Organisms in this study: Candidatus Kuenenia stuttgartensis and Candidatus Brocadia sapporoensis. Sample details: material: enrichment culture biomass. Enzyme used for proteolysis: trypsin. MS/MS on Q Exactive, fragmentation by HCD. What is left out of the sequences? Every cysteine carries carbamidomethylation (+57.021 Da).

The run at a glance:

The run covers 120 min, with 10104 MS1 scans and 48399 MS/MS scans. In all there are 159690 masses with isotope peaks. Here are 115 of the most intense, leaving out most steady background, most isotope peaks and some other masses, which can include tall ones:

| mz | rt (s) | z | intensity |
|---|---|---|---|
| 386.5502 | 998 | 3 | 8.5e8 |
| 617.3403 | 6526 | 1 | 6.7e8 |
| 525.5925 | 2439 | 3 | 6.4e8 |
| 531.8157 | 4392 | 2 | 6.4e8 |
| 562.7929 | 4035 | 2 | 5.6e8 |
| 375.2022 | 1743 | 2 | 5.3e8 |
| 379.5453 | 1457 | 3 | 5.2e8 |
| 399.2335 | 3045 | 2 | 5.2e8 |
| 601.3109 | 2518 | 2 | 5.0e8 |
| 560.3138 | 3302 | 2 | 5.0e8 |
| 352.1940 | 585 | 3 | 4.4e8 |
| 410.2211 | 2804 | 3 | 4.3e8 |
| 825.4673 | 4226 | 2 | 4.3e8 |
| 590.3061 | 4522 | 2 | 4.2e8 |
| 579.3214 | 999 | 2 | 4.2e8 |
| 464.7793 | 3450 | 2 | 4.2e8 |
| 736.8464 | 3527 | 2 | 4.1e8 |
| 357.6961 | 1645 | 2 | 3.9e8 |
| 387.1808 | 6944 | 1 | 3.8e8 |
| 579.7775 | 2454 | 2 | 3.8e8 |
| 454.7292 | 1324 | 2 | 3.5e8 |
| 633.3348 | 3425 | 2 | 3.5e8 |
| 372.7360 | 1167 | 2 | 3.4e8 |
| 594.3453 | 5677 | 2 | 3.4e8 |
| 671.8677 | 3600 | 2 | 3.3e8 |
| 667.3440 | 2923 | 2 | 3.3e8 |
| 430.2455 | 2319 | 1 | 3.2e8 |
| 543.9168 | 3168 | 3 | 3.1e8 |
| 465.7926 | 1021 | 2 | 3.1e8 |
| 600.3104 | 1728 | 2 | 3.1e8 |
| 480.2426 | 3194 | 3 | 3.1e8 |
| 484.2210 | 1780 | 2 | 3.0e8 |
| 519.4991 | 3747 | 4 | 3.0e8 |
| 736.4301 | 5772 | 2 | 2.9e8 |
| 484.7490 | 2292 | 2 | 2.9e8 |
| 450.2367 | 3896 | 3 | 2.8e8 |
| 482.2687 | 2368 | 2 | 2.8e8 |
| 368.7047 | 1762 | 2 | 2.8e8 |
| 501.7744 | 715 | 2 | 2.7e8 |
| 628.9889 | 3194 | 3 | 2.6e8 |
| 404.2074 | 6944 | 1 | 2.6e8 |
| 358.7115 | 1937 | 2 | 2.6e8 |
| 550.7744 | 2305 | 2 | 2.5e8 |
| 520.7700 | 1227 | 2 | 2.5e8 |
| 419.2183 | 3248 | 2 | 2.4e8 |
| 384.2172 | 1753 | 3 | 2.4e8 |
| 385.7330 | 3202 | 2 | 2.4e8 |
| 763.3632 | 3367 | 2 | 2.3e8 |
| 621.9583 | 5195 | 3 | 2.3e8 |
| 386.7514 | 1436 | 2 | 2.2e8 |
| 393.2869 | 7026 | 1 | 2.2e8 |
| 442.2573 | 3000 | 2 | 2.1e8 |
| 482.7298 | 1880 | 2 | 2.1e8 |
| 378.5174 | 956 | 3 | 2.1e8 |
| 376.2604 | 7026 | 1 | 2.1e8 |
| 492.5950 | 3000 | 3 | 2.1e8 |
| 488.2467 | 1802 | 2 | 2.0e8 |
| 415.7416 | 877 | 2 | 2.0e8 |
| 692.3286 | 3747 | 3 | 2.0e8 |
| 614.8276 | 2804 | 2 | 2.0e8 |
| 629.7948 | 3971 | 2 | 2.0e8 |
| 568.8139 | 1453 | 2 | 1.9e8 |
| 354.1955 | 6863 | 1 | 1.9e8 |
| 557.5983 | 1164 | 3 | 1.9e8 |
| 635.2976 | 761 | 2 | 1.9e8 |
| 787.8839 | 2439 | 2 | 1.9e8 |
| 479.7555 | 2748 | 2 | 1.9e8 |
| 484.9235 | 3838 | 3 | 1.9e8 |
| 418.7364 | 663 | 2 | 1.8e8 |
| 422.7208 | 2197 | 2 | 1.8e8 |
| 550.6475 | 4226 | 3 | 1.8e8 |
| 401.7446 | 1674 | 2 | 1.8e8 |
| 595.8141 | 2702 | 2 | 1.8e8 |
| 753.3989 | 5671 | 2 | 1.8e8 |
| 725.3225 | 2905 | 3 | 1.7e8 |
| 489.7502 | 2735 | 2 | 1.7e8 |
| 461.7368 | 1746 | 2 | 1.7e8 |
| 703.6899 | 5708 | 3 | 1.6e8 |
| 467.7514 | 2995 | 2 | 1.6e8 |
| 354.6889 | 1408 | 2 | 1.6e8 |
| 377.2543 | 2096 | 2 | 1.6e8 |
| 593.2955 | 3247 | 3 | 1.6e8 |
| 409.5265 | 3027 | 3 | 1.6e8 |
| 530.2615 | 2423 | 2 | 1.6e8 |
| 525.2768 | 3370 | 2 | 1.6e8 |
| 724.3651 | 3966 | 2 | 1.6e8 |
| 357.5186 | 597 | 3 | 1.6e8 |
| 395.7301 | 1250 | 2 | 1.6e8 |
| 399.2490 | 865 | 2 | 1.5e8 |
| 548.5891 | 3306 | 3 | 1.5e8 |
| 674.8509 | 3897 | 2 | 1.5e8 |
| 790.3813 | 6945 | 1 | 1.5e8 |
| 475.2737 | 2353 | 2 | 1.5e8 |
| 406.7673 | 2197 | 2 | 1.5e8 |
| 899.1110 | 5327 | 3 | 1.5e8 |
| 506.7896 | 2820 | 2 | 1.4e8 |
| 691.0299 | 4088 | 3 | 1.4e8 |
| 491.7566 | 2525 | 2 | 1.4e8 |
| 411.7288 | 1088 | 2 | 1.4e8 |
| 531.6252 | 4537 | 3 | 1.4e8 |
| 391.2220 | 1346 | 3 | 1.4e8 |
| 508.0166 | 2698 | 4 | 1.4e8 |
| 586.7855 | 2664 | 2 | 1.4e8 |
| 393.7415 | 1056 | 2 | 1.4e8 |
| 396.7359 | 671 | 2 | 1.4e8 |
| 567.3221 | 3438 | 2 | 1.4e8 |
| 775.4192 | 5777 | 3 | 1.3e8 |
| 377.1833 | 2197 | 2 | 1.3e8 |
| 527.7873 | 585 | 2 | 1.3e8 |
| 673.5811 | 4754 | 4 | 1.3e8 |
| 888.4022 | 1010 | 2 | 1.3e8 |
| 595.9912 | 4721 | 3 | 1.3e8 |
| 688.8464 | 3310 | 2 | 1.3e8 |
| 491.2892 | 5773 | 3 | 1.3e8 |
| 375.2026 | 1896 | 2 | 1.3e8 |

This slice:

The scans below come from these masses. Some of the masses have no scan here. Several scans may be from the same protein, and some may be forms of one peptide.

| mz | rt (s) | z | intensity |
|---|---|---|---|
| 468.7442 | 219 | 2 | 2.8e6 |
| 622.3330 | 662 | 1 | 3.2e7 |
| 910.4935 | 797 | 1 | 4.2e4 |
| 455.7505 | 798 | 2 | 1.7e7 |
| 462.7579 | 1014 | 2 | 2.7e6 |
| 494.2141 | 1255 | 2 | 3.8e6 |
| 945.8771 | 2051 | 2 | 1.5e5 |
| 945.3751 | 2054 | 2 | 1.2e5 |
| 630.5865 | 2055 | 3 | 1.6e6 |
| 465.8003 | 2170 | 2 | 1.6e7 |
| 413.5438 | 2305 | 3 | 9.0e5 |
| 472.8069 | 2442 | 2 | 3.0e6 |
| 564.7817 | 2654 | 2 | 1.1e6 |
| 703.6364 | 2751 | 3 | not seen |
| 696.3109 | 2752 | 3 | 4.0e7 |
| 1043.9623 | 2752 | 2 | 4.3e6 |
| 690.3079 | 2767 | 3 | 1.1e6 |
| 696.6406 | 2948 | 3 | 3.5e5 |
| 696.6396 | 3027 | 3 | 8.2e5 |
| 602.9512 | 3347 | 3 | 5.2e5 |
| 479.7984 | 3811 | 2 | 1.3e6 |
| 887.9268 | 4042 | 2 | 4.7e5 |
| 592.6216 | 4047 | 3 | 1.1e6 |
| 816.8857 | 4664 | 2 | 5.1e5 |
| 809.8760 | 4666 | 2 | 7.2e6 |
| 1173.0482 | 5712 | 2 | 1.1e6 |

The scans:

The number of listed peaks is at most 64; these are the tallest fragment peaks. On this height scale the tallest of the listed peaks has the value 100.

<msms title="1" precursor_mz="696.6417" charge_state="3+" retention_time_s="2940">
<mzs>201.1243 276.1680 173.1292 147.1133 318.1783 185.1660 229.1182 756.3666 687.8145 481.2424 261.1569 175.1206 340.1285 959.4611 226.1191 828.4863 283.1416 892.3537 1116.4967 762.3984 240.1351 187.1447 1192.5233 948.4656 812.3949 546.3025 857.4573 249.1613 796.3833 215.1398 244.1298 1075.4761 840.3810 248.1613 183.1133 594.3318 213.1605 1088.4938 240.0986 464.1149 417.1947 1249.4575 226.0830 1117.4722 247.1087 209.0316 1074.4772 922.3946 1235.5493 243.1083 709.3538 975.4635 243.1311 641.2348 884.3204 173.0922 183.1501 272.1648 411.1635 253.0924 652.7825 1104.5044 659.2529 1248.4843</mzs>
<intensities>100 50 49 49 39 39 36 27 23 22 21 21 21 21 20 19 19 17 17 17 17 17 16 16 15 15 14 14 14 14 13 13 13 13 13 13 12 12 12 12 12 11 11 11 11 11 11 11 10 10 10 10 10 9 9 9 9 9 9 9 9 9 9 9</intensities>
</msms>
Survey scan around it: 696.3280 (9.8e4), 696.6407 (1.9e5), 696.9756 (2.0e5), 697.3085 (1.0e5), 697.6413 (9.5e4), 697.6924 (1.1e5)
Putative peptide: VEQNYDHQN(+0.98)YSDLYGNK
Estimated probability: 0.90
Fragment matches:
- y1, 147.1133
- y2, 261.1569
- y3, 318.1783
- y4, 481.2424
- y5, 594.3318
- y6, 709.3538
- y7, 796.3833
- y9, 1074.4772
- b2, 229.1182
- y2-NH3, 244.1298
- a2, 201.1243
- y9 13C, 1075.4761

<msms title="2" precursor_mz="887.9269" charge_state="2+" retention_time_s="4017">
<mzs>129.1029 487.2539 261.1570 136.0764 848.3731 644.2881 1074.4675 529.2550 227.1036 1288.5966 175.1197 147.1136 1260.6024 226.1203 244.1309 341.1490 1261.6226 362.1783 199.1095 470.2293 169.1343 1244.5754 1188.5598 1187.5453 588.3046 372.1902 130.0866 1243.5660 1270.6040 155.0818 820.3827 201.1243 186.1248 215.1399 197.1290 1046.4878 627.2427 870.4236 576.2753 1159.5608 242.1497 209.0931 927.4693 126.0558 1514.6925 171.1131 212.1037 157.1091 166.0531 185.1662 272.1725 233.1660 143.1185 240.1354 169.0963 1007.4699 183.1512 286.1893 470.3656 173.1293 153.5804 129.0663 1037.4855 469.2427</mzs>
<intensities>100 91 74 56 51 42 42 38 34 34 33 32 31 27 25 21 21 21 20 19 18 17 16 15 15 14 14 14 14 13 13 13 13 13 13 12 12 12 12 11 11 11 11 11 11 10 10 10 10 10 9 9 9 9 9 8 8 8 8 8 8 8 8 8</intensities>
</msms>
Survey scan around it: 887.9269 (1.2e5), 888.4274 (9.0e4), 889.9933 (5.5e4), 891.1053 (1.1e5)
Putative peptide: RWADDGFPELTPENK
Estimated probability: 0.99
Fragment matches:
- y1, 147.1136
- y2, 261.1570
- y4, 487.2539
- y5, 588.3046
- y8, 927.4693
- b4, 529.2550
- b5, 644.2881
- b7, 848.3731
- b9, 1074.4675
- b10, 1187.5453
- b11, 1288.5966
- b13, 1514.6925
- y1-H2O, 129.1029
- y1-NH3, 130.0866
- y2-NH3, 244.1309
- y3-H2O, 372.1902
- y4-H2O, 469.2427
- y4-NH3, 470.2293
- b11-H2O, 1270.6040
- a7, 820.3827
- a10, 1159.5608
- a11, 1260.6024
- internal TP-CO, 171.1131
- internal LT-H2O, 197.1290
- internal TP, 199.1095
- internal PE-H2O, 209.0931
- internal LT, 215.1399
- internal PE, 227.1036
- internal PEN, 341.1490

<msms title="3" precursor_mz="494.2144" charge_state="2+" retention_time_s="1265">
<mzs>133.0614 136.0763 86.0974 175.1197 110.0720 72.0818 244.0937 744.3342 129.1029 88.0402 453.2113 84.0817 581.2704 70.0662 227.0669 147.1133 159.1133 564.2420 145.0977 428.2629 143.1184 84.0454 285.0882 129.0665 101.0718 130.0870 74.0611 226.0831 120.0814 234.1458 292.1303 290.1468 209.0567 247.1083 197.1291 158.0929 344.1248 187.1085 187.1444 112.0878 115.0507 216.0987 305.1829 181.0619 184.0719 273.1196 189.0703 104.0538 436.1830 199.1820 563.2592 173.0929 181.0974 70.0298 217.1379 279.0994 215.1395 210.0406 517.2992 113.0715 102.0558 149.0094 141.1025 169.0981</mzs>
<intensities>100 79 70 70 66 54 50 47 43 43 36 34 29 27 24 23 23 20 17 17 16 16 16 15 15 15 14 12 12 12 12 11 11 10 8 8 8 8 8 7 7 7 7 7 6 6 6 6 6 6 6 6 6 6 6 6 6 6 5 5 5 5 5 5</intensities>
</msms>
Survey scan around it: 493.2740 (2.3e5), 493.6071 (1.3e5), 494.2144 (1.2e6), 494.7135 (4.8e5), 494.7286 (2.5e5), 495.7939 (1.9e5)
Putative peptide: DQYQYDR
Estimated probability: 0.99
Fragment matches:
- y1, 175.1197
- y2, 290.1468
- y3, 453.2113
- y4, 581.2704
- y5, 744.3342
- b2, 244.0937
- y1-NH3, 158.0929
- y2-NH3, 273.1196
- y3-NH3, 436.1830
- y4-H2O, 563.2592
- y4-NH3, 564.2420
- b2-H2O, 226.0831
- b2-NH3, 227.0669
- a1, 88.0402
- a2, 216.0987
- imm(Q-NH3), 84.0454
- imm(Q), 101.0718
- imm(R-NH3), 112.0878
- imm(Y), 136.0763

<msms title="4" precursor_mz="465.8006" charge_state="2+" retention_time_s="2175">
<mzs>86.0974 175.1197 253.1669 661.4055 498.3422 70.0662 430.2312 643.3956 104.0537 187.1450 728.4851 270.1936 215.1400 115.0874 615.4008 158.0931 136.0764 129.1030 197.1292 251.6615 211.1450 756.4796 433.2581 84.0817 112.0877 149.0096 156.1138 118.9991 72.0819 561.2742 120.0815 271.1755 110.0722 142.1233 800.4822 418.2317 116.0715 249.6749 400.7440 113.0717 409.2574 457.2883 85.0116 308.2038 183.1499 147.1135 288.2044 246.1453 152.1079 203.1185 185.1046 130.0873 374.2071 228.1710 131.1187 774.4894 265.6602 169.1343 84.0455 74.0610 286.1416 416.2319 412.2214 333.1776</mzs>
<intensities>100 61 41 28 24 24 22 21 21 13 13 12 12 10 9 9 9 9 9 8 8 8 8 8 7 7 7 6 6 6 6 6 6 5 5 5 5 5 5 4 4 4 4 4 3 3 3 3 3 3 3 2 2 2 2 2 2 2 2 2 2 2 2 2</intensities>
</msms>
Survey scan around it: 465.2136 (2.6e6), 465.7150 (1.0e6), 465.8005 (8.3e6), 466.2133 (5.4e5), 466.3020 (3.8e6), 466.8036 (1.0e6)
Putative peptide: LRYPLIR
Estimated probability: 0.99
Fragment matches:
- y1, 175.1197
- y2, 288.2044
- y4, 498.3422
- y4^2+, 249.6749
- y5, 661.4055
- y6^2+, 409.2574
- b2, 270.1936
- b3, 433.2581
- b4^2+, 265.6602
- b5, 643.3956
- b6, 756.4796
- y1-NH3, 158.0931
- y2-NH3, 271.1755
- y6-NH3, 800.4822
- y6-NH3^2+, 400.7440
- b2-NH3, 253.1669
- b3-NH3, 416.2319
- a5, 615.4008
- a6, 728.4851
- parent-NH3^2+, 457.2883
- internal PL-CO, 183.1499
- internal PL, 211.1450
- internal YPL, 374.2071
- imm(P), 70.0662
- imm(L/I), 86.0974
- imm(R-NH3), 112.0877
- imm(Y), 136.0764

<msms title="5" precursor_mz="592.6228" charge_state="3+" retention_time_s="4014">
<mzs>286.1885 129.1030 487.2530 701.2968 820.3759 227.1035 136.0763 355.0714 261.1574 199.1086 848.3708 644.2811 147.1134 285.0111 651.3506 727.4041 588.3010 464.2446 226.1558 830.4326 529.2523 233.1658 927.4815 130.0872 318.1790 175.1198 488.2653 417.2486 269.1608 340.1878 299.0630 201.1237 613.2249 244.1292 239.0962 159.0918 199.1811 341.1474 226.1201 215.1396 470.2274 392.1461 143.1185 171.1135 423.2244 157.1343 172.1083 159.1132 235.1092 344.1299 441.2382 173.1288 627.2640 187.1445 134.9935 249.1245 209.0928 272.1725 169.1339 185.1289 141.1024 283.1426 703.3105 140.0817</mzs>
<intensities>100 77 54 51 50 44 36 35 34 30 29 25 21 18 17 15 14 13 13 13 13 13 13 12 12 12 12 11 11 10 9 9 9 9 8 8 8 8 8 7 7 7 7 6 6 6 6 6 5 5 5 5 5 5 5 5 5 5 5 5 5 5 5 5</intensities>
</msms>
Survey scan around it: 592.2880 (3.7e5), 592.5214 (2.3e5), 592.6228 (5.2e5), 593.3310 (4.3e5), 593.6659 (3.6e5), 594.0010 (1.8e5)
Putative peptide: RWADDGFPELTPENK with an M+1 precursor
Estimated probability: 0.99
Fragment matches:
- y1, 147.1134
- y2, 261.1574
- y4, 487.2530
- y4^2+, 244.1292
- y5, 588.3010
- y7, 830.4326
- y8, 927.4815
- y8^2+, 464.2446
- b4, 529.2523
- b5, 644.2811
- b6, 701.2968
- b7, 848.3708
- y1-H2O, 129.1030
- y1-NH3, 130.0872
- y4-NH3, 470.2274
- a7, 820.3759
- internal PEL, 340.1878
- internal PEN, 341.1474
- internal PELT, 441.2382
- imm(W), 159.0918

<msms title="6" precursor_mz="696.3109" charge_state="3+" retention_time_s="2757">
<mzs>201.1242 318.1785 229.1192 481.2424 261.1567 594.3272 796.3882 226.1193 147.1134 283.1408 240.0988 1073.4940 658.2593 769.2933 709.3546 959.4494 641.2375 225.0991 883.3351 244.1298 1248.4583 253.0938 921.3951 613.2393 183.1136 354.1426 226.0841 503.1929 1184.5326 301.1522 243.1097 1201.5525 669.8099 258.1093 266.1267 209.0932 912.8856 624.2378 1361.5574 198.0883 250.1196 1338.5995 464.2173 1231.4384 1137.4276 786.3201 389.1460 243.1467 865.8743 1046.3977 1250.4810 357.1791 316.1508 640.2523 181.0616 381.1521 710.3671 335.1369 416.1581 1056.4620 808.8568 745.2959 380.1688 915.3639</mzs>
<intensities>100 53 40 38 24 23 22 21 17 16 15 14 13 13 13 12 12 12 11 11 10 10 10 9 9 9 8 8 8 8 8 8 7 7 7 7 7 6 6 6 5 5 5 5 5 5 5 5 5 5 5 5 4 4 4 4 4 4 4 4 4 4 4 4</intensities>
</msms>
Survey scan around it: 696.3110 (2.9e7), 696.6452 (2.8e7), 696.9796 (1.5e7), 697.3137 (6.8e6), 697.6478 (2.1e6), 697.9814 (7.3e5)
Relative to scan 1, this peptide measures about 0.99 Da lighter. The peaks in common include scan 1's b2, y1, y2, y3, y4, y5, y6 and y7. Moved by the same mass: that scan's y9 to 1073.4940.
Putative peptide: VEQNYDHQNYSDLYGNK
Estimated probability: 0.99
Fragment matches:
- y1, 147.1134
- y2, 261.1567
- y3, 318.1785
- y4, 481.2424
- y5, 594.3272
- y6, 709.3546
- y7, 796.3882
- y8, 959.4494
- y9, 1073.4940
- y10, 1201.5525
- y11^2+, 669.8099
- y13^2+, 808.8568
- y14^2+, 865.8743
- b2, 229.1192
- b3, 357.1791
- y2-H2O, 243.1467
- y2-NH3, 244.1298
- y3-NH3, 301.1522
- y4-NH3, 464.2173
- y9-NH3, 1056.4620
- y10-NH3, 1184.5326
- y15-NH3^2+, 921.3951
- a2, 201.1242
- internal DH-CO, 225.0991
- internal EQ-H2O, 240.0988
- internal QN, 243.1097
- internal DH, 253.0938
- internal EQ, 258.1093
- internal HQ, 266.1267
- internal SDL, 316.1508
- internal YGN, 335.1369
- internal HQN, 380.1688
- internal DHQ, 381.1521
- internal YDH, 416.1581

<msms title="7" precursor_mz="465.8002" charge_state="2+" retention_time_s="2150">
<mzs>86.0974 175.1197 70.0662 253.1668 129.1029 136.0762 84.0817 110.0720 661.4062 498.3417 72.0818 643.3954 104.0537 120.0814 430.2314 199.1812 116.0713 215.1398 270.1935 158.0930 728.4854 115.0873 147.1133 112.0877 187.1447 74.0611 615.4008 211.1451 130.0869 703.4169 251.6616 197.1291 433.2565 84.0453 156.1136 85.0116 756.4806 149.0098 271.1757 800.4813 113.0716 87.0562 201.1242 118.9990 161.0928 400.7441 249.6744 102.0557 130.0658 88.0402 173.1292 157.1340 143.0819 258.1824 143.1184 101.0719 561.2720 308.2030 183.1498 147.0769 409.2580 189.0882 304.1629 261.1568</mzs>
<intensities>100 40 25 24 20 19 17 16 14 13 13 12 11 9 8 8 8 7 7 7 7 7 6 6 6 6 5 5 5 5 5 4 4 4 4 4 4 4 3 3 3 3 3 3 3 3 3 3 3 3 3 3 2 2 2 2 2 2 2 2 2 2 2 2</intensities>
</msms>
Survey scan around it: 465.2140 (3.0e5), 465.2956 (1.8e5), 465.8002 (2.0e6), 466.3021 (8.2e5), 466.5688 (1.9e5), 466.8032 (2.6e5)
Same precursor as scan 4 and at about the same time. The peaks in common include that scan's b3, b5, b6, y1, y4, y4^2+, y5 and y6^2+.
Putative peptide: LRYPLIR
Estimated probability: 0.99
Fragment matches:
- y1, 175.1197
- y4, 498.3417
- y4^2+, 249.6744
- y5, 661.4062
- y6^2+, 409.2580
- b2, 270.1935
- b3, 433.2565
- b5, 643.3954
- b6, 756.4806
- y1-NH3, 158.0930
- y2-NH3, 271.1757
- y6-NH3, 800.4813
- y6-NH3^2+, 400.7441
- b2-NH3, 253.1668
- a5, 615.4008
- a6, 728.4854
- internal PL-CO, 183.1498
- internal PL, 211.1451
- imm(P), 70.0662
- imm(L/I), 86.0974
- imm(R-NH3), 112.0877
- imm(Y), 136.0762

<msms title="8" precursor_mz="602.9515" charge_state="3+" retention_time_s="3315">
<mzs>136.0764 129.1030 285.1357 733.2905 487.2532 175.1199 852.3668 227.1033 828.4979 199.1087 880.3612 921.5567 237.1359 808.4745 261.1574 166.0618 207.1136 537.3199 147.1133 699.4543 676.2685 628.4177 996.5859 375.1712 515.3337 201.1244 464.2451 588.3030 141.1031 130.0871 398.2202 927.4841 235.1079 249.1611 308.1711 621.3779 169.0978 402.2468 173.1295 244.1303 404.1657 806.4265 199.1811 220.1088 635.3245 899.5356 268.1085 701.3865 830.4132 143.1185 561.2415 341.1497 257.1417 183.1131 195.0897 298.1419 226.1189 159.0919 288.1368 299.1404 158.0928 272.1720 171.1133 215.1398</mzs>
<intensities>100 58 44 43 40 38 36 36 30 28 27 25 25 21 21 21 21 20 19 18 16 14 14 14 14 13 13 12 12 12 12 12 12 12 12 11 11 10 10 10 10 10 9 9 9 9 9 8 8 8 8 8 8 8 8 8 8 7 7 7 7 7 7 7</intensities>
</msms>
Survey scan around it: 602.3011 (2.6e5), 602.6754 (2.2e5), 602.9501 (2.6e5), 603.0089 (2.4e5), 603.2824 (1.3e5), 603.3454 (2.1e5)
Compared with scan 2, the neutral mass is about 31.99 Da heavier. Recurring here: that scan's y1, y2, y4, y5 and y8. Shifted by that mass: that scan's b4 to 561.2415, b5 to 676.2685, b7 to 880.3612.
Putative peptide: RW(+31.99)ADDGFPELTPENK
Estimated probability: 0.85
Next best: anything else 0.15
Fragment matches:
- y1, 147.1133
- y2, 261.1574
- y4, 487.2532
- y4^2+, 244.1303
- y5, 588.3030
- y6, 701.3865
- y8, 927.4841
- y8^2+, 464.2451
- b4, 561.2415
- b5, 676.2685
- b6, 733.2905
- b7, 880.3612
- y1-H2O, 129.1030
- y1-NH3, 130.0871
- a7, 852.3668
- internal PEN, 341.1497
- imm(W), 159.0919

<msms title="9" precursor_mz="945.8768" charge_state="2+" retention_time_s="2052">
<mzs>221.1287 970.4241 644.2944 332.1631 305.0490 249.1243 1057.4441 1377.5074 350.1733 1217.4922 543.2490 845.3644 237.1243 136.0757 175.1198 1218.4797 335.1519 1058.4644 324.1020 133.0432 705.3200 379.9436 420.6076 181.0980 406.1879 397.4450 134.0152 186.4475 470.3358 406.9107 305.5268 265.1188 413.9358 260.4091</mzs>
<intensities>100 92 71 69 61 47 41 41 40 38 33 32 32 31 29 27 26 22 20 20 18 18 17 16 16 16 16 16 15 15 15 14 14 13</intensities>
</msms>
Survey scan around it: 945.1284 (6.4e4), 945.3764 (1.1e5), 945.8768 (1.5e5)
Putative peptide: TFTYCCSPNDTHACR with an M+1 precursor
Estimated probability: 0.99
Fragment matches:
- y1, 175.1198
- y2, 335.1519
- y3, 406.1879
- y4, 543.2490
- y5, 644.2944
- y8, 970.4241
- y9, 1057.4441
- y10, 1217.4922
- y11, 1377.5074
- b2, 249.1243
- b3, 350.1733
- b3-H2O, 332.1631
- a2, 221.1287
- internal TY-CO, 237.1243
- internal TY, 265.1188
- internal YC, 324.1020
- imm(C(cam)), 133.0432
- imm(Y), 136.0757

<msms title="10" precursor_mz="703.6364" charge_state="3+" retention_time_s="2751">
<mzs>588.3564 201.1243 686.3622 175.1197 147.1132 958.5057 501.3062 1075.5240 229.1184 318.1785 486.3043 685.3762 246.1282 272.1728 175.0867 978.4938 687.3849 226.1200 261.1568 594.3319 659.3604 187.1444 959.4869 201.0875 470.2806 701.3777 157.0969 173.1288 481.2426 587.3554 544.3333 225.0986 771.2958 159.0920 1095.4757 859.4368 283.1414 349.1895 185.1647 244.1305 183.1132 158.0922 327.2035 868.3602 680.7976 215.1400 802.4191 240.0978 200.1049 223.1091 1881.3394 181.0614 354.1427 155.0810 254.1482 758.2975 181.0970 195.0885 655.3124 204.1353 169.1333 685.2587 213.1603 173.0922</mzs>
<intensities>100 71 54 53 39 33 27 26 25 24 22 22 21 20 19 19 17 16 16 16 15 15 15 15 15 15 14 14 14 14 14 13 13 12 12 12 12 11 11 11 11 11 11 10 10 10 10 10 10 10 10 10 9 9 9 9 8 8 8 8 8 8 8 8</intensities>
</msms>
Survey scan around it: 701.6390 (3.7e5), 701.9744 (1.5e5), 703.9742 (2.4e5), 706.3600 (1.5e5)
Against scan 6, this peptide measures about 21.98 Da heavier. Shared peaks include scan 6's b2, y1, y2, y3, y4 and y5. Shifted by that mass, divided by the ion's charge: that scan's y9 to 1095.4757, y11^2+ to 680.7976.
Putative peptide: VEQNYDHQNYSDLYGNK and a sodium ion in place of a proton (+21.982 Da), position not fixed by the fragments
Estimated probability: 0.90
Fragment matches:
- y1, 147.1132
- y2, 261.1568
- y3, 318.1785
- y4, 481.2426
- y5, 594.3319
- y9, 1095.4757
- y11^2+, 680.7976
- b2, 229.1184
- b12^2+, 758.2975
- y2-NH3, 244.1305
- b7-H2O, 868.3602
- a2, 201.1243

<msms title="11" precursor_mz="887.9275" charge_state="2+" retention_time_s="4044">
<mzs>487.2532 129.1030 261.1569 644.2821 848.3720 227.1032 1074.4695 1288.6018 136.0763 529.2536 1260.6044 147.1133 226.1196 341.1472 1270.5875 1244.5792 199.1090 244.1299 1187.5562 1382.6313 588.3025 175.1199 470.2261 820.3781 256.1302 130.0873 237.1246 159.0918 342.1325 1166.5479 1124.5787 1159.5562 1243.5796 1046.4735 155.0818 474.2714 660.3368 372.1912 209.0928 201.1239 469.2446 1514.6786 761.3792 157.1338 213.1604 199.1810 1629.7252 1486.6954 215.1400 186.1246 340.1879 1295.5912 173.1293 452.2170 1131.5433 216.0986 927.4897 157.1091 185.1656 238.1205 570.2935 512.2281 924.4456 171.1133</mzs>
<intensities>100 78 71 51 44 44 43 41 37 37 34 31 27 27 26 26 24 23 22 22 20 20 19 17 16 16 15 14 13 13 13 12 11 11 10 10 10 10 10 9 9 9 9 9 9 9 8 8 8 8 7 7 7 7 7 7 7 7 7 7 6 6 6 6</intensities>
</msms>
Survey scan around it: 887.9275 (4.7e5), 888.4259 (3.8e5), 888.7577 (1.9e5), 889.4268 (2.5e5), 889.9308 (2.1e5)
The same precursor as scan 2 and at about the same time. Shared peaks include that scan's b9, b10, b11, y1, y2, y4, y5 and y8.
Putative peptide: RWADDGFPELTPENK
Estimated probability: 0.99
Fragment matches:
- y1, 147.1133
- y2, 261.1569
- y4, 487.2532
- y5, 588.3025
- y8, 927.4897
- b4, 529.2536
- b5, 644.2821
- b7, 848.3720
- b9, 1074.4695
- b10, 1187.5562
- b11, 1288.6018
- y1-H2O, 129.1030
- y1-NH3, 130.0873
- y2-NH3, 244.1299
- y3-H2O, 372.1912
- y4-H2O, 469.2446
- y4-NH3, 470.2261
- y5-H2O, 570.2935
- b4-NH3, 512.2281
- b11-H2O, 1270.5875
- a7, 820.3781
- a9, 1046.4735
- a10, 1159.5562
- a11, 1260.6044
- internal TP-CO, 171.1133
- internal TP, 199.1090
- internal PE-H2O, 209.0928
- internal LT, 215.1400
- internal PE, 227.1032
- internal PEL, 340.1879
- internal PEN, 341.1472
- imm(W), 159.0918

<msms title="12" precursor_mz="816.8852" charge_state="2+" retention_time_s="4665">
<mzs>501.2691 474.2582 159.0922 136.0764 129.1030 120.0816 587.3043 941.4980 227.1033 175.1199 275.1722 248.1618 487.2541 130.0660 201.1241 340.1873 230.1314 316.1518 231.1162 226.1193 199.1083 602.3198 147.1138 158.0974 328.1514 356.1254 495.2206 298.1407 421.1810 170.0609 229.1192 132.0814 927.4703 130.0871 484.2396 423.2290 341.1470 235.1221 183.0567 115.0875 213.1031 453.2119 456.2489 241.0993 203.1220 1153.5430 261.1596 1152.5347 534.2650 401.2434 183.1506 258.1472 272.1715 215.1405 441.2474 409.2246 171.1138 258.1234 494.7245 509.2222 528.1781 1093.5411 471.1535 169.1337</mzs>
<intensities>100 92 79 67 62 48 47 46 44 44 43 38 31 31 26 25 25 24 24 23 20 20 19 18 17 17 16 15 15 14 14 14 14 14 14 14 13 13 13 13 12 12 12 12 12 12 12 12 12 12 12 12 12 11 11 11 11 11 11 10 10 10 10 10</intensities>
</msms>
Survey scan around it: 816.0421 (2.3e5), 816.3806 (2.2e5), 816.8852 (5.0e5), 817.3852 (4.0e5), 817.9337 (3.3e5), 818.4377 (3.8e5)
Putative peptide: WADDGFPELTPE(+14.02)NK
Estimated probability: 0.30
Next best: anything else 0.70
Fragment matches:
- y1, 147.1138
- y2, 261.1596
- y4, 501.2691
- y5, 602.3198
- y8, 941.4980
- b2, 258.1234
- y1-H2O, 129.1030
- y1-NH3, 130.0871
- y4-NH3, 484.2396
- a2, 230.1314
- internal PEL, 340.1873
- internal FPEL, 487.2541
- imm(F), 120.0816
- imm(W), 159.0922

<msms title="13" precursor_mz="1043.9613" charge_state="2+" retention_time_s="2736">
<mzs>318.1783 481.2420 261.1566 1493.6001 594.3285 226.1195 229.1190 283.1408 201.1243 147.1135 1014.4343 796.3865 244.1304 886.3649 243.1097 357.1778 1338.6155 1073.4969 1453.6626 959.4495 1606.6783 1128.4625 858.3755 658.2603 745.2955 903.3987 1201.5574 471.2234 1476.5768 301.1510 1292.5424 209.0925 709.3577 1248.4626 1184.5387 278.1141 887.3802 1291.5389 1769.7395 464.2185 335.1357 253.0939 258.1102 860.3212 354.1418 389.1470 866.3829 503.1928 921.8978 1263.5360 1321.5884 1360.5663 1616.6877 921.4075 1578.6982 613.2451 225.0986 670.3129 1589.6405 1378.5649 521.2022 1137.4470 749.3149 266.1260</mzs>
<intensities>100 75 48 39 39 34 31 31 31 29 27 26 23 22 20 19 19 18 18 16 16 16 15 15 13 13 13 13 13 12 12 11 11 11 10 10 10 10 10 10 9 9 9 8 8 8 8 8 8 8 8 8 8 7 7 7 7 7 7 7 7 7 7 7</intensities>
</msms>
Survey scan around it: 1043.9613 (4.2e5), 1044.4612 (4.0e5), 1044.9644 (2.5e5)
The same neutral mass as scan 6, at another charge and at about the same time. Shared peaks include scan 6's y3, y4, y5, y6, y7, y8, y9 and y10.
Putative peptide: VEQNYDHQNYSDLYGNK
Estimated probability: 0.99
Fragment matches:
- y1, 147.1135
- y2, 261.1566
- y3, 318.1783
- y4, 481.2420
- y5, 594.3285
- y6, 709.3577
- y7, 796.3865
- y8, 959.4495
- y9, 1073.4969
- y10, 1201.5574
- y11, 1338.6155
- y12, 1453.6626
- y13, 1616.6877
- b2, 229.1190
- b3, 357.1778
- b4, 471.2234
- b6, 749.3149
- b7, 886.3649
- b8, 1014.4343
- b9, 1128.4625
- b10, 1291.5389
- b11, 1378.5649
- b12, 1493.6001
- b13, 1606.6783
- b14, 1769.7395
- y2-NH3, 244.1304
- y3-NH3, 301.1510
- y4-NH3, 464.2185
- y10-NH3, 1184.5387
- y11-NH3, 1321.5884
- y15-NH3^2+, 921.4075
- b11-H2O, 1360.5663
- b12-NH3, 1476.5768
- b13-NH3, 1589.6405
- a2, 201.1243
- a7, 858.3755
- a10, 1263.5360
- internal DH-CO, 225.0986
- internal QN, 243.1097
- internal DH, 253.0939
- internal EQ, 258.1102
- internal HQ, 266.1260
- internal NY, 278.1141
- internal YGN, 335.1357
- internal QNYD, 521.2022
- b10 13C, 1292.5424

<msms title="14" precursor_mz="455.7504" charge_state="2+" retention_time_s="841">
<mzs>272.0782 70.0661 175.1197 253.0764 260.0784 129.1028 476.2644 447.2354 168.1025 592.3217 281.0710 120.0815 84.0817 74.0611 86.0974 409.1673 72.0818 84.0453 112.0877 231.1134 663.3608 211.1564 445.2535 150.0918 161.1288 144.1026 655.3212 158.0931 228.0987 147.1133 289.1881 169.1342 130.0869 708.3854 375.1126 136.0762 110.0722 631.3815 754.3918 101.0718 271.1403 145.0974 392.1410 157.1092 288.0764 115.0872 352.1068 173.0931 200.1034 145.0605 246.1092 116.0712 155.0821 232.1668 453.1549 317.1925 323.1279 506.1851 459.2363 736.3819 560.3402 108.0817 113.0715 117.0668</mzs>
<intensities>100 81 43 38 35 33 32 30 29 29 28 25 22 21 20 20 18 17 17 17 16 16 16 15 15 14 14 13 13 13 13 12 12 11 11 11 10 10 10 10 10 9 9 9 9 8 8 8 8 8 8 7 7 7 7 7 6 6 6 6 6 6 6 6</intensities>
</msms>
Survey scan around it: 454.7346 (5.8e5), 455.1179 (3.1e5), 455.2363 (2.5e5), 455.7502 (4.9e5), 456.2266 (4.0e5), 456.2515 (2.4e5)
Putative peptide: RVYGPYR
Estimated probability: 0.98
Fragment matches:
- y1, 175.1197
- y5, 655.3212
- y6, 754.3918
- b4, 476.2644
- b6, 736.3819
- y1-H2O, 157.1092
- y1-NH3, 158.0931
- b4-NH3, 459.2363
- a6, 708.3854
- parent-NH3^2+, 447.2354
- imm(P), 70.0661
- imm(V), 72.0818
- imm(R-NH3), 112.0877
- imm(Y), 136.0762

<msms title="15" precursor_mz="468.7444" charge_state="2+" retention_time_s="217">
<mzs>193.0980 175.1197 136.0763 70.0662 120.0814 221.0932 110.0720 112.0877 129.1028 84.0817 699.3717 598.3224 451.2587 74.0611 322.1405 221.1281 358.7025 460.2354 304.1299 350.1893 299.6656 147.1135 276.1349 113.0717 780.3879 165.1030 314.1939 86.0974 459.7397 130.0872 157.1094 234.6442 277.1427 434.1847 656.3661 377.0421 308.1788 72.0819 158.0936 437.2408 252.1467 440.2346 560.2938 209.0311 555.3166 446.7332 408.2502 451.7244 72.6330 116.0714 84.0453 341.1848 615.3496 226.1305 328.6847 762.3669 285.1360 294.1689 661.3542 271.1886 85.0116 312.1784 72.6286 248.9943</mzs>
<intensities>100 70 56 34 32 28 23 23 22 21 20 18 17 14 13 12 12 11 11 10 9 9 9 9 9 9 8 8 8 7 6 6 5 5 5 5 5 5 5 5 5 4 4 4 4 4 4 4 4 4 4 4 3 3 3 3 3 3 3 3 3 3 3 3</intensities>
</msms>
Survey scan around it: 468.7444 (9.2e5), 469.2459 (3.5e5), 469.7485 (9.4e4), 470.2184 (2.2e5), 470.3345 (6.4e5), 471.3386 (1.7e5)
Putative peptide: GYTFHRR
Estimated probability: 0.95
Fragment matches:
- y1, 175.1197
- y4, 615.3496
- y4^2+, 308.1788
- y5^2+, 358.7025
- y6^2+, 440.2346
- b2, 221.0932
- b3, 322.1405
- b6, 762.3669
- y1-H2O, 157.1094
- y1-NH3, 158.0936
- y2-NH3, 314.1939
- y3-NH3, 451.2587
- y4-NH3, 598.3224
- y4-NH3^2+, 299.6656
- y5-NH3, 699.3717
- y5-NH3^2+, 350.1893
- b3-H2O, 304.1299
- a2, 193.0980
- parent-H2O^2+, 459.7397
- parent-NH3^2+, 460.2354
- internal FH, 285.1360
- internal HR, 294.1689
- imm(T), 74.0611
- imm(H), 110.0720
- imm(R-NH3), 112.0877
- imm(F), 120.0814
- imm(Y), 136.0763

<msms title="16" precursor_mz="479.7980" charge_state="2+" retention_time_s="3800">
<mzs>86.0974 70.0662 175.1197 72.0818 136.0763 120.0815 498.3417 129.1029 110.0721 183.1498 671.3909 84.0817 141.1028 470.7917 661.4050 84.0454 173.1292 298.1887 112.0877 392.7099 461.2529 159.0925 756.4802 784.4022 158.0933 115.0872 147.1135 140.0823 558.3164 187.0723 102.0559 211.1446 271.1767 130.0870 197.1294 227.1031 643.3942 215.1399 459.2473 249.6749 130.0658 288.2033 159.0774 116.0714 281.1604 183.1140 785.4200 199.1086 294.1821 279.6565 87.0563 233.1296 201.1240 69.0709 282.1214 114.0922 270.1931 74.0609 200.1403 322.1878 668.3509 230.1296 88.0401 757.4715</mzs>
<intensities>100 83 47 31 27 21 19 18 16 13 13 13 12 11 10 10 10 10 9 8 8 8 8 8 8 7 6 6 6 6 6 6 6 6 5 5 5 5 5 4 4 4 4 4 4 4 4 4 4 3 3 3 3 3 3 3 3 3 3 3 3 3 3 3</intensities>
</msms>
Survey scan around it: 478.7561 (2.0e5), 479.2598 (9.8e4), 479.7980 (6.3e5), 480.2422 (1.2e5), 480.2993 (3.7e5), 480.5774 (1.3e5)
Relative to scan 4, the neutral mass is about 27.99 Da heavier. The peaks in common include that scan's y1, y2, y4, y4^2+ and y5. Moved by the same mass, divided by the ion's charge: scan 4's b2 to 298.1887, b3 to 461.2529, b4^2+ to 279.6565, b5 to 671.3909.
Putative peptide: (+27.99)-LRYPLIR
Estimated probability: 0.80
Next best: anything else 0.20
Fragment matches:
- y1, 175.1197
- y2, 288.2033
- y4, 498.3417
- y4^2+, 249.6749
- y5, 661.4050
- b2, 298.1887
- b3, 461.2529
- b4^2+, 279.6565
- b5, 671.3909
- y1-NH3, 158.0933
- y2-NH3, 271.1767
- b2-NH3, 281.1604
- a1, 114.0922
- a2, 270.1931
- a5, 643.3942
- parent-H2O^2+, 470.7917
- internal PL-CO, 183.1498
- internal PL, 211.1446
- imm(P), 70.0662
- imm(L/I), 86.0974
- imm(R-NH3), 112.0877
- imm(Y), 136.0763

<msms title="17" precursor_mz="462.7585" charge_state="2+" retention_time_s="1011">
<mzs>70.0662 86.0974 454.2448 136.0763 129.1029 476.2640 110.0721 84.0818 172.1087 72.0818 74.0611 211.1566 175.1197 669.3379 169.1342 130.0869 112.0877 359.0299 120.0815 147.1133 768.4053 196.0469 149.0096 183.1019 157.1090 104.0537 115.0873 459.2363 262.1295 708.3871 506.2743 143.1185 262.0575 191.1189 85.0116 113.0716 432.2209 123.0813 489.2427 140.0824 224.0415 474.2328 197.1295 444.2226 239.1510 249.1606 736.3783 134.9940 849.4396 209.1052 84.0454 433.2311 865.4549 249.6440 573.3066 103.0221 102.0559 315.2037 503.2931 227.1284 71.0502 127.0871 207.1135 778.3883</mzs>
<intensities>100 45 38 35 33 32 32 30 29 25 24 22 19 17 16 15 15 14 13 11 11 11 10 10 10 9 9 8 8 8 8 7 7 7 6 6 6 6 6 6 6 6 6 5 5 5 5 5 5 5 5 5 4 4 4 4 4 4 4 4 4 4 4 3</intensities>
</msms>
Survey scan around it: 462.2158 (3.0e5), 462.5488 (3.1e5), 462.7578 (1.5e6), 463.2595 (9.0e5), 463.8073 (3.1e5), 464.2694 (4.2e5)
Relative to scan 14, this peptide measures about 14.02 Da heavier. Recurring here: that scan's b4 and b6. Shifted by that mass: that scan's y5 to 669.3379, y6 to 768.4053.
Putative peptide: RVYGPYR(+14.02)
Estimated probability: 0.90
Fragment matches:
- y4, 506.2743
- y5, 669.3379
- y6, 768.4053
- b4, 476.2640
- b6, 736.3783
- y1-NH3, 172.1087
- y3-NH3, 432.2209
- y4-NH3, 489.2427
- b2-NH3, 239.1510
- b4-NH3, 459.2363
- a6, 708.3871
- parent-NH3^2+, 454.2448
- imm(P), 70.0662
- imm(V), 72.0818
- imm(R-NH3), 112.0877
- imm(Y), 136.0763

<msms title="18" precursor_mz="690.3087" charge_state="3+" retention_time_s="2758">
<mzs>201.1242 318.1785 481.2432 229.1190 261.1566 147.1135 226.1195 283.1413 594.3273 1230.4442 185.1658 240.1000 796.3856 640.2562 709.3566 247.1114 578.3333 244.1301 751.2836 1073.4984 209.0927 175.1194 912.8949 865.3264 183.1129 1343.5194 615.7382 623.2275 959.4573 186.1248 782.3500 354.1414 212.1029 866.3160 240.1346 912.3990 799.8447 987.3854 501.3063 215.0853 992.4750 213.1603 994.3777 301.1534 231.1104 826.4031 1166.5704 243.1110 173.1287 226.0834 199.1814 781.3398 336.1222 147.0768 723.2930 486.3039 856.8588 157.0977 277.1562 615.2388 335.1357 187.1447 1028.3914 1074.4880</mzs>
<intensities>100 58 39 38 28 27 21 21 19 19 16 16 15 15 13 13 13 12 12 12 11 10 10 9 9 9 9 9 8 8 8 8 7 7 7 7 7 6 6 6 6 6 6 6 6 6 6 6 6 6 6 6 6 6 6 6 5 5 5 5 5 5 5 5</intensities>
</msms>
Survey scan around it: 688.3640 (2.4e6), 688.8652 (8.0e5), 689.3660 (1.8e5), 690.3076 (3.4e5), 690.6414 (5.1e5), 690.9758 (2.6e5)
Against scan 13, this peptide measures about 18.00 Da lighter. Shared peaks include that scan's y2, y3, y4, y5, y6, y7, y8 and y9.
Putative peptide: VEQNYD(-18.01)HQNYSDLYGNK
Estimated probability: 0.85
Next best: anything else 0.15
Fragment matches:
- y1, 147.1135
- y2, 261.1566
- y3, 318.1785
- y4, 481.2432
- y5, 594.3273
- y6, 709.3566
- y7, 796.3856
- y8, 959.4573
- y9, 1073.4984
- y13^2+, 799.8447
- b2, 229.1190
- y2-NH3, 244.1301
- y3-NH3, 301.1534
- a2, 201.1242
- internal QN, 243.1110
- internal LY, 277.1562
- internal YGN, 335.1357

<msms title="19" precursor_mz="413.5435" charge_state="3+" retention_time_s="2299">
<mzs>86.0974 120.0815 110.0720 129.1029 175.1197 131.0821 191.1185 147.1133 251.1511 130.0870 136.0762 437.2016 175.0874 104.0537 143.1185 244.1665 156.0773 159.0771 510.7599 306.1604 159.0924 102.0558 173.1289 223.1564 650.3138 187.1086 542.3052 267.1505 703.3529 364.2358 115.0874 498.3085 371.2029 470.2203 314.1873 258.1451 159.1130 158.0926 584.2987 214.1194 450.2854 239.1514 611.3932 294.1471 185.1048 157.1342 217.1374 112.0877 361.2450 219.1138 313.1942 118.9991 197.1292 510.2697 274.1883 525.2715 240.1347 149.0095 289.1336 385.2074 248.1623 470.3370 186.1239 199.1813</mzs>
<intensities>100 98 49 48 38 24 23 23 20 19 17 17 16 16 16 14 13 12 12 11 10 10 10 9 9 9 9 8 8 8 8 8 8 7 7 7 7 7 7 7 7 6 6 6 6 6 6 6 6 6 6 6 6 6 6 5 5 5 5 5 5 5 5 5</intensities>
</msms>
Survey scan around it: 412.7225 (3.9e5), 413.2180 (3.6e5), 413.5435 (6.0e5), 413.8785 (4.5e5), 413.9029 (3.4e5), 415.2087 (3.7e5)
Putative peptide: AFVRN(+0.98)NVMMR
Estimated probability: 0.85
Next best: AFVRNN(+0.98)VMMR 0.15
The site of the modification is ambiguous.
Fragment matches for the first candidate:
- y1, 175.1197
- y2, 306.1604
- y3, 437.2016
- y5, 650.3138
- y8^2+, 510.7599
- y9^2+, 584.2987
- b2, 219.1138
- b6, 703.3529
- y1-NH3, 158.0926
- y2-NH3, 289.1336
- a2, 191.1185
- internal VRN(+0.98), 371.2029
- imm(M), 104.0537
- imm(R-NH3), 112.0877
- imm(F), 120.0815

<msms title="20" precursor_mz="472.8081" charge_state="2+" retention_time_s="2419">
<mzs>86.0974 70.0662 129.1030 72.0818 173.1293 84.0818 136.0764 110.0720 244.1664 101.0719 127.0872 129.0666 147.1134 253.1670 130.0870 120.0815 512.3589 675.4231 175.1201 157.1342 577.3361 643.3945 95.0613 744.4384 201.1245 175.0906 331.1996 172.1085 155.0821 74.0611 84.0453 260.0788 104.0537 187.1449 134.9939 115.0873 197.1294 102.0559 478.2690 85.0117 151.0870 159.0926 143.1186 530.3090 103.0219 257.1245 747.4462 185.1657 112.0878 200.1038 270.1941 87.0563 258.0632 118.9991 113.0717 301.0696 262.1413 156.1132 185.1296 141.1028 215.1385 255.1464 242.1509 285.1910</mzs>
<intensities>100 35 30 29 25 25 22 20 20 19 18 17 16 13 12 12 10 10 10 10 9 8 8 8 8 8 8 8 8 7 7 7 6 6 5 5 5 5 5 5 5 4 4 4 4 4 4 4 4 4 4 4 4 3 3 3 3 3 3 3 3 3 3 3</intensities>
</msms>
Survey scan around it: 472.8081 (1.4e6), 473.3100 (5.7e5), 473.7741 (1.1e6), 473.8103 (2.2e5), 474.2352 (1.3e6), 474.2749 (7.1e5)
Relative to scan 4, this peptide measures about 14.02 Da heavier. The peaks in common include that scan's b2 and b5. Moved by the same mass: scan 4's y4 to 512.3589, y5 to 675.4231.
Putative peptide: LRYPLIR(+14.02)
Estimated probability: 0.55
Next best: anything else 0.45
Fragment matches:
- y4, 512.3589
- y5, 675.4231
- b2, 270.1941
- b4, 530.3090
- b5, 643.3945
- y1-NH3, 172.1085
- y2-NH3, 285.1910
- b2-NH3, 253.1670
- imm(P), 70.0662
- imm(L/I), 86.0974
- imm(R-NH3), 112.0878
- imm(Y), 136.0764

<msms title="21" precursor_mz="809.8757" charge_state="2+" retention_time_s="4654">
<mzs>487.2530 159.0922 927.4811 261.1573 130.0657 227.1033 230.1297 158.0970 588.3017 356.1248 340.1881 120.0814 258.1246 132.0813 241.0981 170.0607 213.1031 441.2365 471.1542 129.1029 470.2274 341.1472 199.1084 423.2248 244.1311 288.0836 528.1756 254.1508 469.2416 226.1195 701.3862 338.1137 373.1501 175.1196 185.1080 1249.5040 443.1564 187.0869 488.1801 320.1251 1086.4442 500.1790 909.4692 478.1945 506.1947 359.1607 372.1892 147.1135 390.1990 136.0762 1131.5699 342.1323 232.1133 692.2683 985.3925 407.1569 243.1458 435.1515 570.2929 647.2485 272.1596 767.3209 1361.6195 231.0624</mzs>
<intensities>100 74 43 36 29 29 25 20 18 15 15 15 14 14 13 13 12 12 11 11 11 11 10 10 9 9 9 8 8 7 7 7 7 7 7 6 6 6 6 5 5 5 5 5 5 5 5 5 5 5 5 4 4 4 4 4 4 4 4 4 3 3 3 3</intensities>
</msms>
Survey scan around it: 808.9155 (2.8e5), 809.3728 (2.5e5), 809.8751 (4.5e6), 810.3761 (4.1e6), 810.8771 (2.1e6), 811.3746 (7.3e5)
Against scan 2, the neutral mass is about 156.10 Da lighter. The peaks in common include that scan's y1, y2, y4, y5 and y8. Shifted by that mass: scan 2's b4 to 373.1501 (b3 here), b5 to 488.1801 (b4 here), b7 to 692.2683 (b6 here).
Putative peptide: WADDGFPELTPENK
Estimated probability: 0.99
Fragment matches:
- y1, 147.1135
- y2, 261.1573
- y3, 390.1990
- y4, 487.2530
- y5, 588.3017
- y6, 701.3862
- y8, 927.4811
- y10, 1131.5699
- y12, 1361.6195
- b2, 258.1246
- b3, 373.1501
- b4, 488.1801
- b6, 692.2683
- y1-H2O, 129.1029
- y2-H2O, 243.1458
- y2-NH3, 244.1311
- y3-H2O, 372.1892
- y4-H2O, 469.2416
- y4-NH3, 470.2274
- y5-H2O, 570.2929
- y8-H2O, 909.4692
- a2, 230.1297
- internal TP, 199.1084
- internal PE, 227.1033
- internal DD, 231.0624
- internal DDG, 288.0836
- internal DGF, 320.1251
- internal PEL, 340.1881
- internal PEN, 341.1472
- internal DDGF, 435.1515
- internal PELT, 441.2365
- imm(F), 120.0814
- imm(W), 159.0922
Probably co-isolated: ASIVYTSMGMSMADR, 2+, precursor 810.37. Ions: y1 175.1196, b3 272.1596, y7 767.3209, y9 985.3925, y10 1086.4442, y11 1249.5040

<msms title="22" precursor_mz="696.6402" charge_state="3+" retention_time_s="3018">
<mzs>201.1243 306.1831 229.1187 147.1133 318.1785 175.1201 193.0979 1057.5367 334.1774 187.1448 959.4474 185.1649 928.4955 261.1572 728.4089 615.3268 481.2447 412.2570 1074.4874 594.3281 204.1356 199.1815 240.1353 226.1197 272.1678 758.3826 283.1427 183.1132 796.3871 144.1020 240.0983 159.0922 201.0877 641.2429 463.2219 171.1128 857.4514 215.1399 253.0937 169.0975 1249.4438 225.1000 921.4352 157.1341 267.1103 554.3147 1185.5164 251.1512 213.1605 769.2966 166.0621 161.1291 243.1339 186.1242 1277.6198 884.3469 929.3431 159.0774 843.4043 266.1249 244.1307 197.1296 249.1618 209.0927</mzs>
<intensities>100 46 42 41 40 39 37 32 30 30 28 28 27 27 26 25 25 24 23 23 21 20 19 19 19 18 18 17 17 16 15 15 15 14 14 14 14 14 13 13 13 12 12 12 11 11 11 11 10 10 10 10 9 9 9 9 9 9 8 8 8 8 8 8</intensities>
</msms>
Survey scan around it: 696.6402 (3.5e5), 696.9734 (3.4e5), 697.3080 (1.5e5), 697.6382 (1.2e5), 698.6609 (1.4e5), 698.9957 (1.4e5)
The same precursor as scan 1. Recurring here: scan 1's b2, y1, y2, y3, y4, y5, y7 and y9.
Putative peptide: VEQNYDHQN(+0.98)YSDLYGNK
Estimated probability: 0.95
Fragment matches:
- y1, 147.1133
- y2, 261.1572
- y3, 318.1785
- y4, 481.2447
- y5, 594.3281
- y7, 796.3871
- y8, 959.4474
- y9, 1074.4874
- b2, 229.1187
- y2-NH3, 244.1307
- y10-NH3, 1185.5164
- a2, 201.1243
- internal LYG, 334.1774

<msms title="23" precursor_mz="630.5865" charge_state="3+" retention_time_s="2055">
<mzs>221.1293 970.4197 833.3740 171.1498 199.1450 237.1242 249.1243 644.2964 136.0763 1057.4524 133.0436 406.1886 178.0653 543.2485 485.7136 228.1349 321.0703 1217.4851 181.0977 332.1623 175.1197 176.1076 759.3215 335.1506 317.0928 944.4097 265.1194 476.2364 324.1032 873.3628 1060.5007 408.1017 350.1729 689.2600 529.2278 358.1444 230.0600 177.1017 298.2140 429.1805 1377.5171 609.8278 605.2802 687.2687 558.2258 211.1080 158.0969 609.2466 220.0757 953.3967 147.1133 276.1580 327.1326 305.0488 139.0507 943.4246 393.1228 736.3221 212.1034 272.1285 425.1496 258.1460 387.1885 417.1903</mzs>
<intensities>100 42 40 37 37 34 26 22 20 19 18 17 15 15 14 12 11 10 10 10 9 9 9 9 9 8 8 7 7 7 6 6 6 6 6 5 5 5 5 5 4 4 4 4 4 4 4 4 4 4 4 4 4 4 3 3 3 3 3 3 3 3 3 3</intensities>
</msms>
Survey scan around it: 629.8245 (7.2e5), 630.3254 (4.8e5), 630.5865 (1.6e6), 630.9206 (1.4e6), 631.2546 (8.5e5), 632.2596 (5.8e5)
Putative peptide: TFTYCCSPNDTHACR
Estimated probability: 0.99
Fragment matches:
- y1, 175.1197
- y2, 335.1506
- y3, 406.1886
- y4, 543.2485
- y4^2+, 272.1285
- y5, 644.2964
- y6, 759.3215
- y7, 873.3628
- y8, 970.4197
- y8^2+, 485.7136
- y9, 1057.4524
- y9^2+, 529.2278
- y10, 1217.4851
- y10^2+, 609.2466
- y11, 1377.5171
- y11^2+, 689.2600
- b2, 249.1243
- b3, 350.1729
- y8-NH3, 953.3967
- b3-H2O, 332.1623
- a2, 221.1293
- internal PN, 212.1034
- internal TY-CO, 237.1242
- internal TY, 265.1194
- internal CC, 321.0703
- internal YC, 324.1032
- internal PND, 327.1326
- internal CCS, 408.1017
- internal TYC, 425.1496
- imm(C(cam)), 133.0436
- imm(Y), 136.0763
Probably co-isolated: VVVQPMEAEEK, 2+, precursor 629.82. Ions: y1 147.1133, b2 199.1450, y2 276.1580, b3 298.2140, y4 476.2364, y5 605.2802, y6 736.3221, y7 833.3740, y9 1060.5007

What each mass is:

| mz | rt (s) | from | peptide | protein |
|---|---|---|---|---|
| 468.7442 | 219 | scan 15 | GYTFHRR | narG |
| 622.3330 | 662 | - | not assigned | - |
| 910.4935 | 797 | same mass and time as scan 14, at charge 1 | RVYGPYR | narG |
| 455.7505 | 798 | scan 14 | RVYGPYR | narG |
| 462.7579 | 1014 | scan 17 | RVYGPYR(+14.02) | narG |
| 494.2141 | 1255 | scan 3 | DQYQYDR | narG |
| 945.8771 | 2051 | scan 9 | TFTYCCSPNDTHACR with an M+1 precursor | narG |
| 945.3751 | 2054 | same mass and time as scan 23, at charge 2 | TFTYCCSPNDTHACR | narG |
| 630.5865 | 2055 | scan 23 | TFTYCCSPNDTHACR | narG |
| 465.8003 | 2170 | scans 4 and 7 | LRYPLIR | narG |
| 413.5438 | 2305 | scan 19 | AFVRN(+0.98)NVMMR (site uncertain) | narG |
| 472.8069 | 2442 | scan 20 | LRYPLIR(+14.02) (uncertain) | narG, if the peptide is right |
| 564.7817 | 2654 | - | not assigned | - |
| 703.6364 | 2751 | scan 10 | VEQNYDHQNYSDLYGNK, carrying a sodium ion in place of a proton (+21.982 Da) at an undetermined site | narG |
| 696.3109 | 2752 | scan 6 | VEQNYDHQNYSDLYGNK | narG |
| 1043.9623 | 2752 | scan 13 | VEQNYDHQNYSDLYGNK | narG |
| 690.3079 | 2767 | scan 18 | VEQNYD(-18.01)HQNYSDLYGNK | narG |
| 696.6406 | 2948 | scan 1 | VEQNYDHQN(+0.98)YSDLYGNK | narG |
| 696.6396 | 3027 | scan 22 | VEQNYDHQN(+0.98)YSDLYGNK | narG |
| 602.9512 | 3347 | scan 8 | RW(+31.99)ADDGFPELTPENK | narG |
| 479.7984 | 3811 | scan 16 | (+27.99)-LRYPLIR (uncertain) | narG, if the peptide is right |
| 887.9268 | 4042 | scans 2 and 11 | RWADDGFPELTPENK | narG |
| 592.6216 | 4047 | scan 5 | RWADDGFPELTPENK with an M+1 precursor | narG |
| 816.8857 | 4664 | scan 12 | WADDGFPELTPE(+14.02)NK (only a guess) | narG, if the peptide is right |
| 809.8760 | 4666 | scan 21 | WADDGFPELTPENK | narG |
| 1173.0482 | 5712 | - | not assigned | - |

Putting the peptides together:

- Scans 1, 2, 3, 4, 5, 6, 7, 8, 9, 10, 11, 13, 14, 15, 17, 18, 19, 21, 22 and 23: 9 peptides of Nitrite oxidoreductase subunit A (narG, Q1PZD8, Kuenenia stuttgartiensis). These scans cover residues 55-76, 79-105, 118-137 and 142-156 of its 1148 residues. Scans 12, 16 and 20 may belong here too.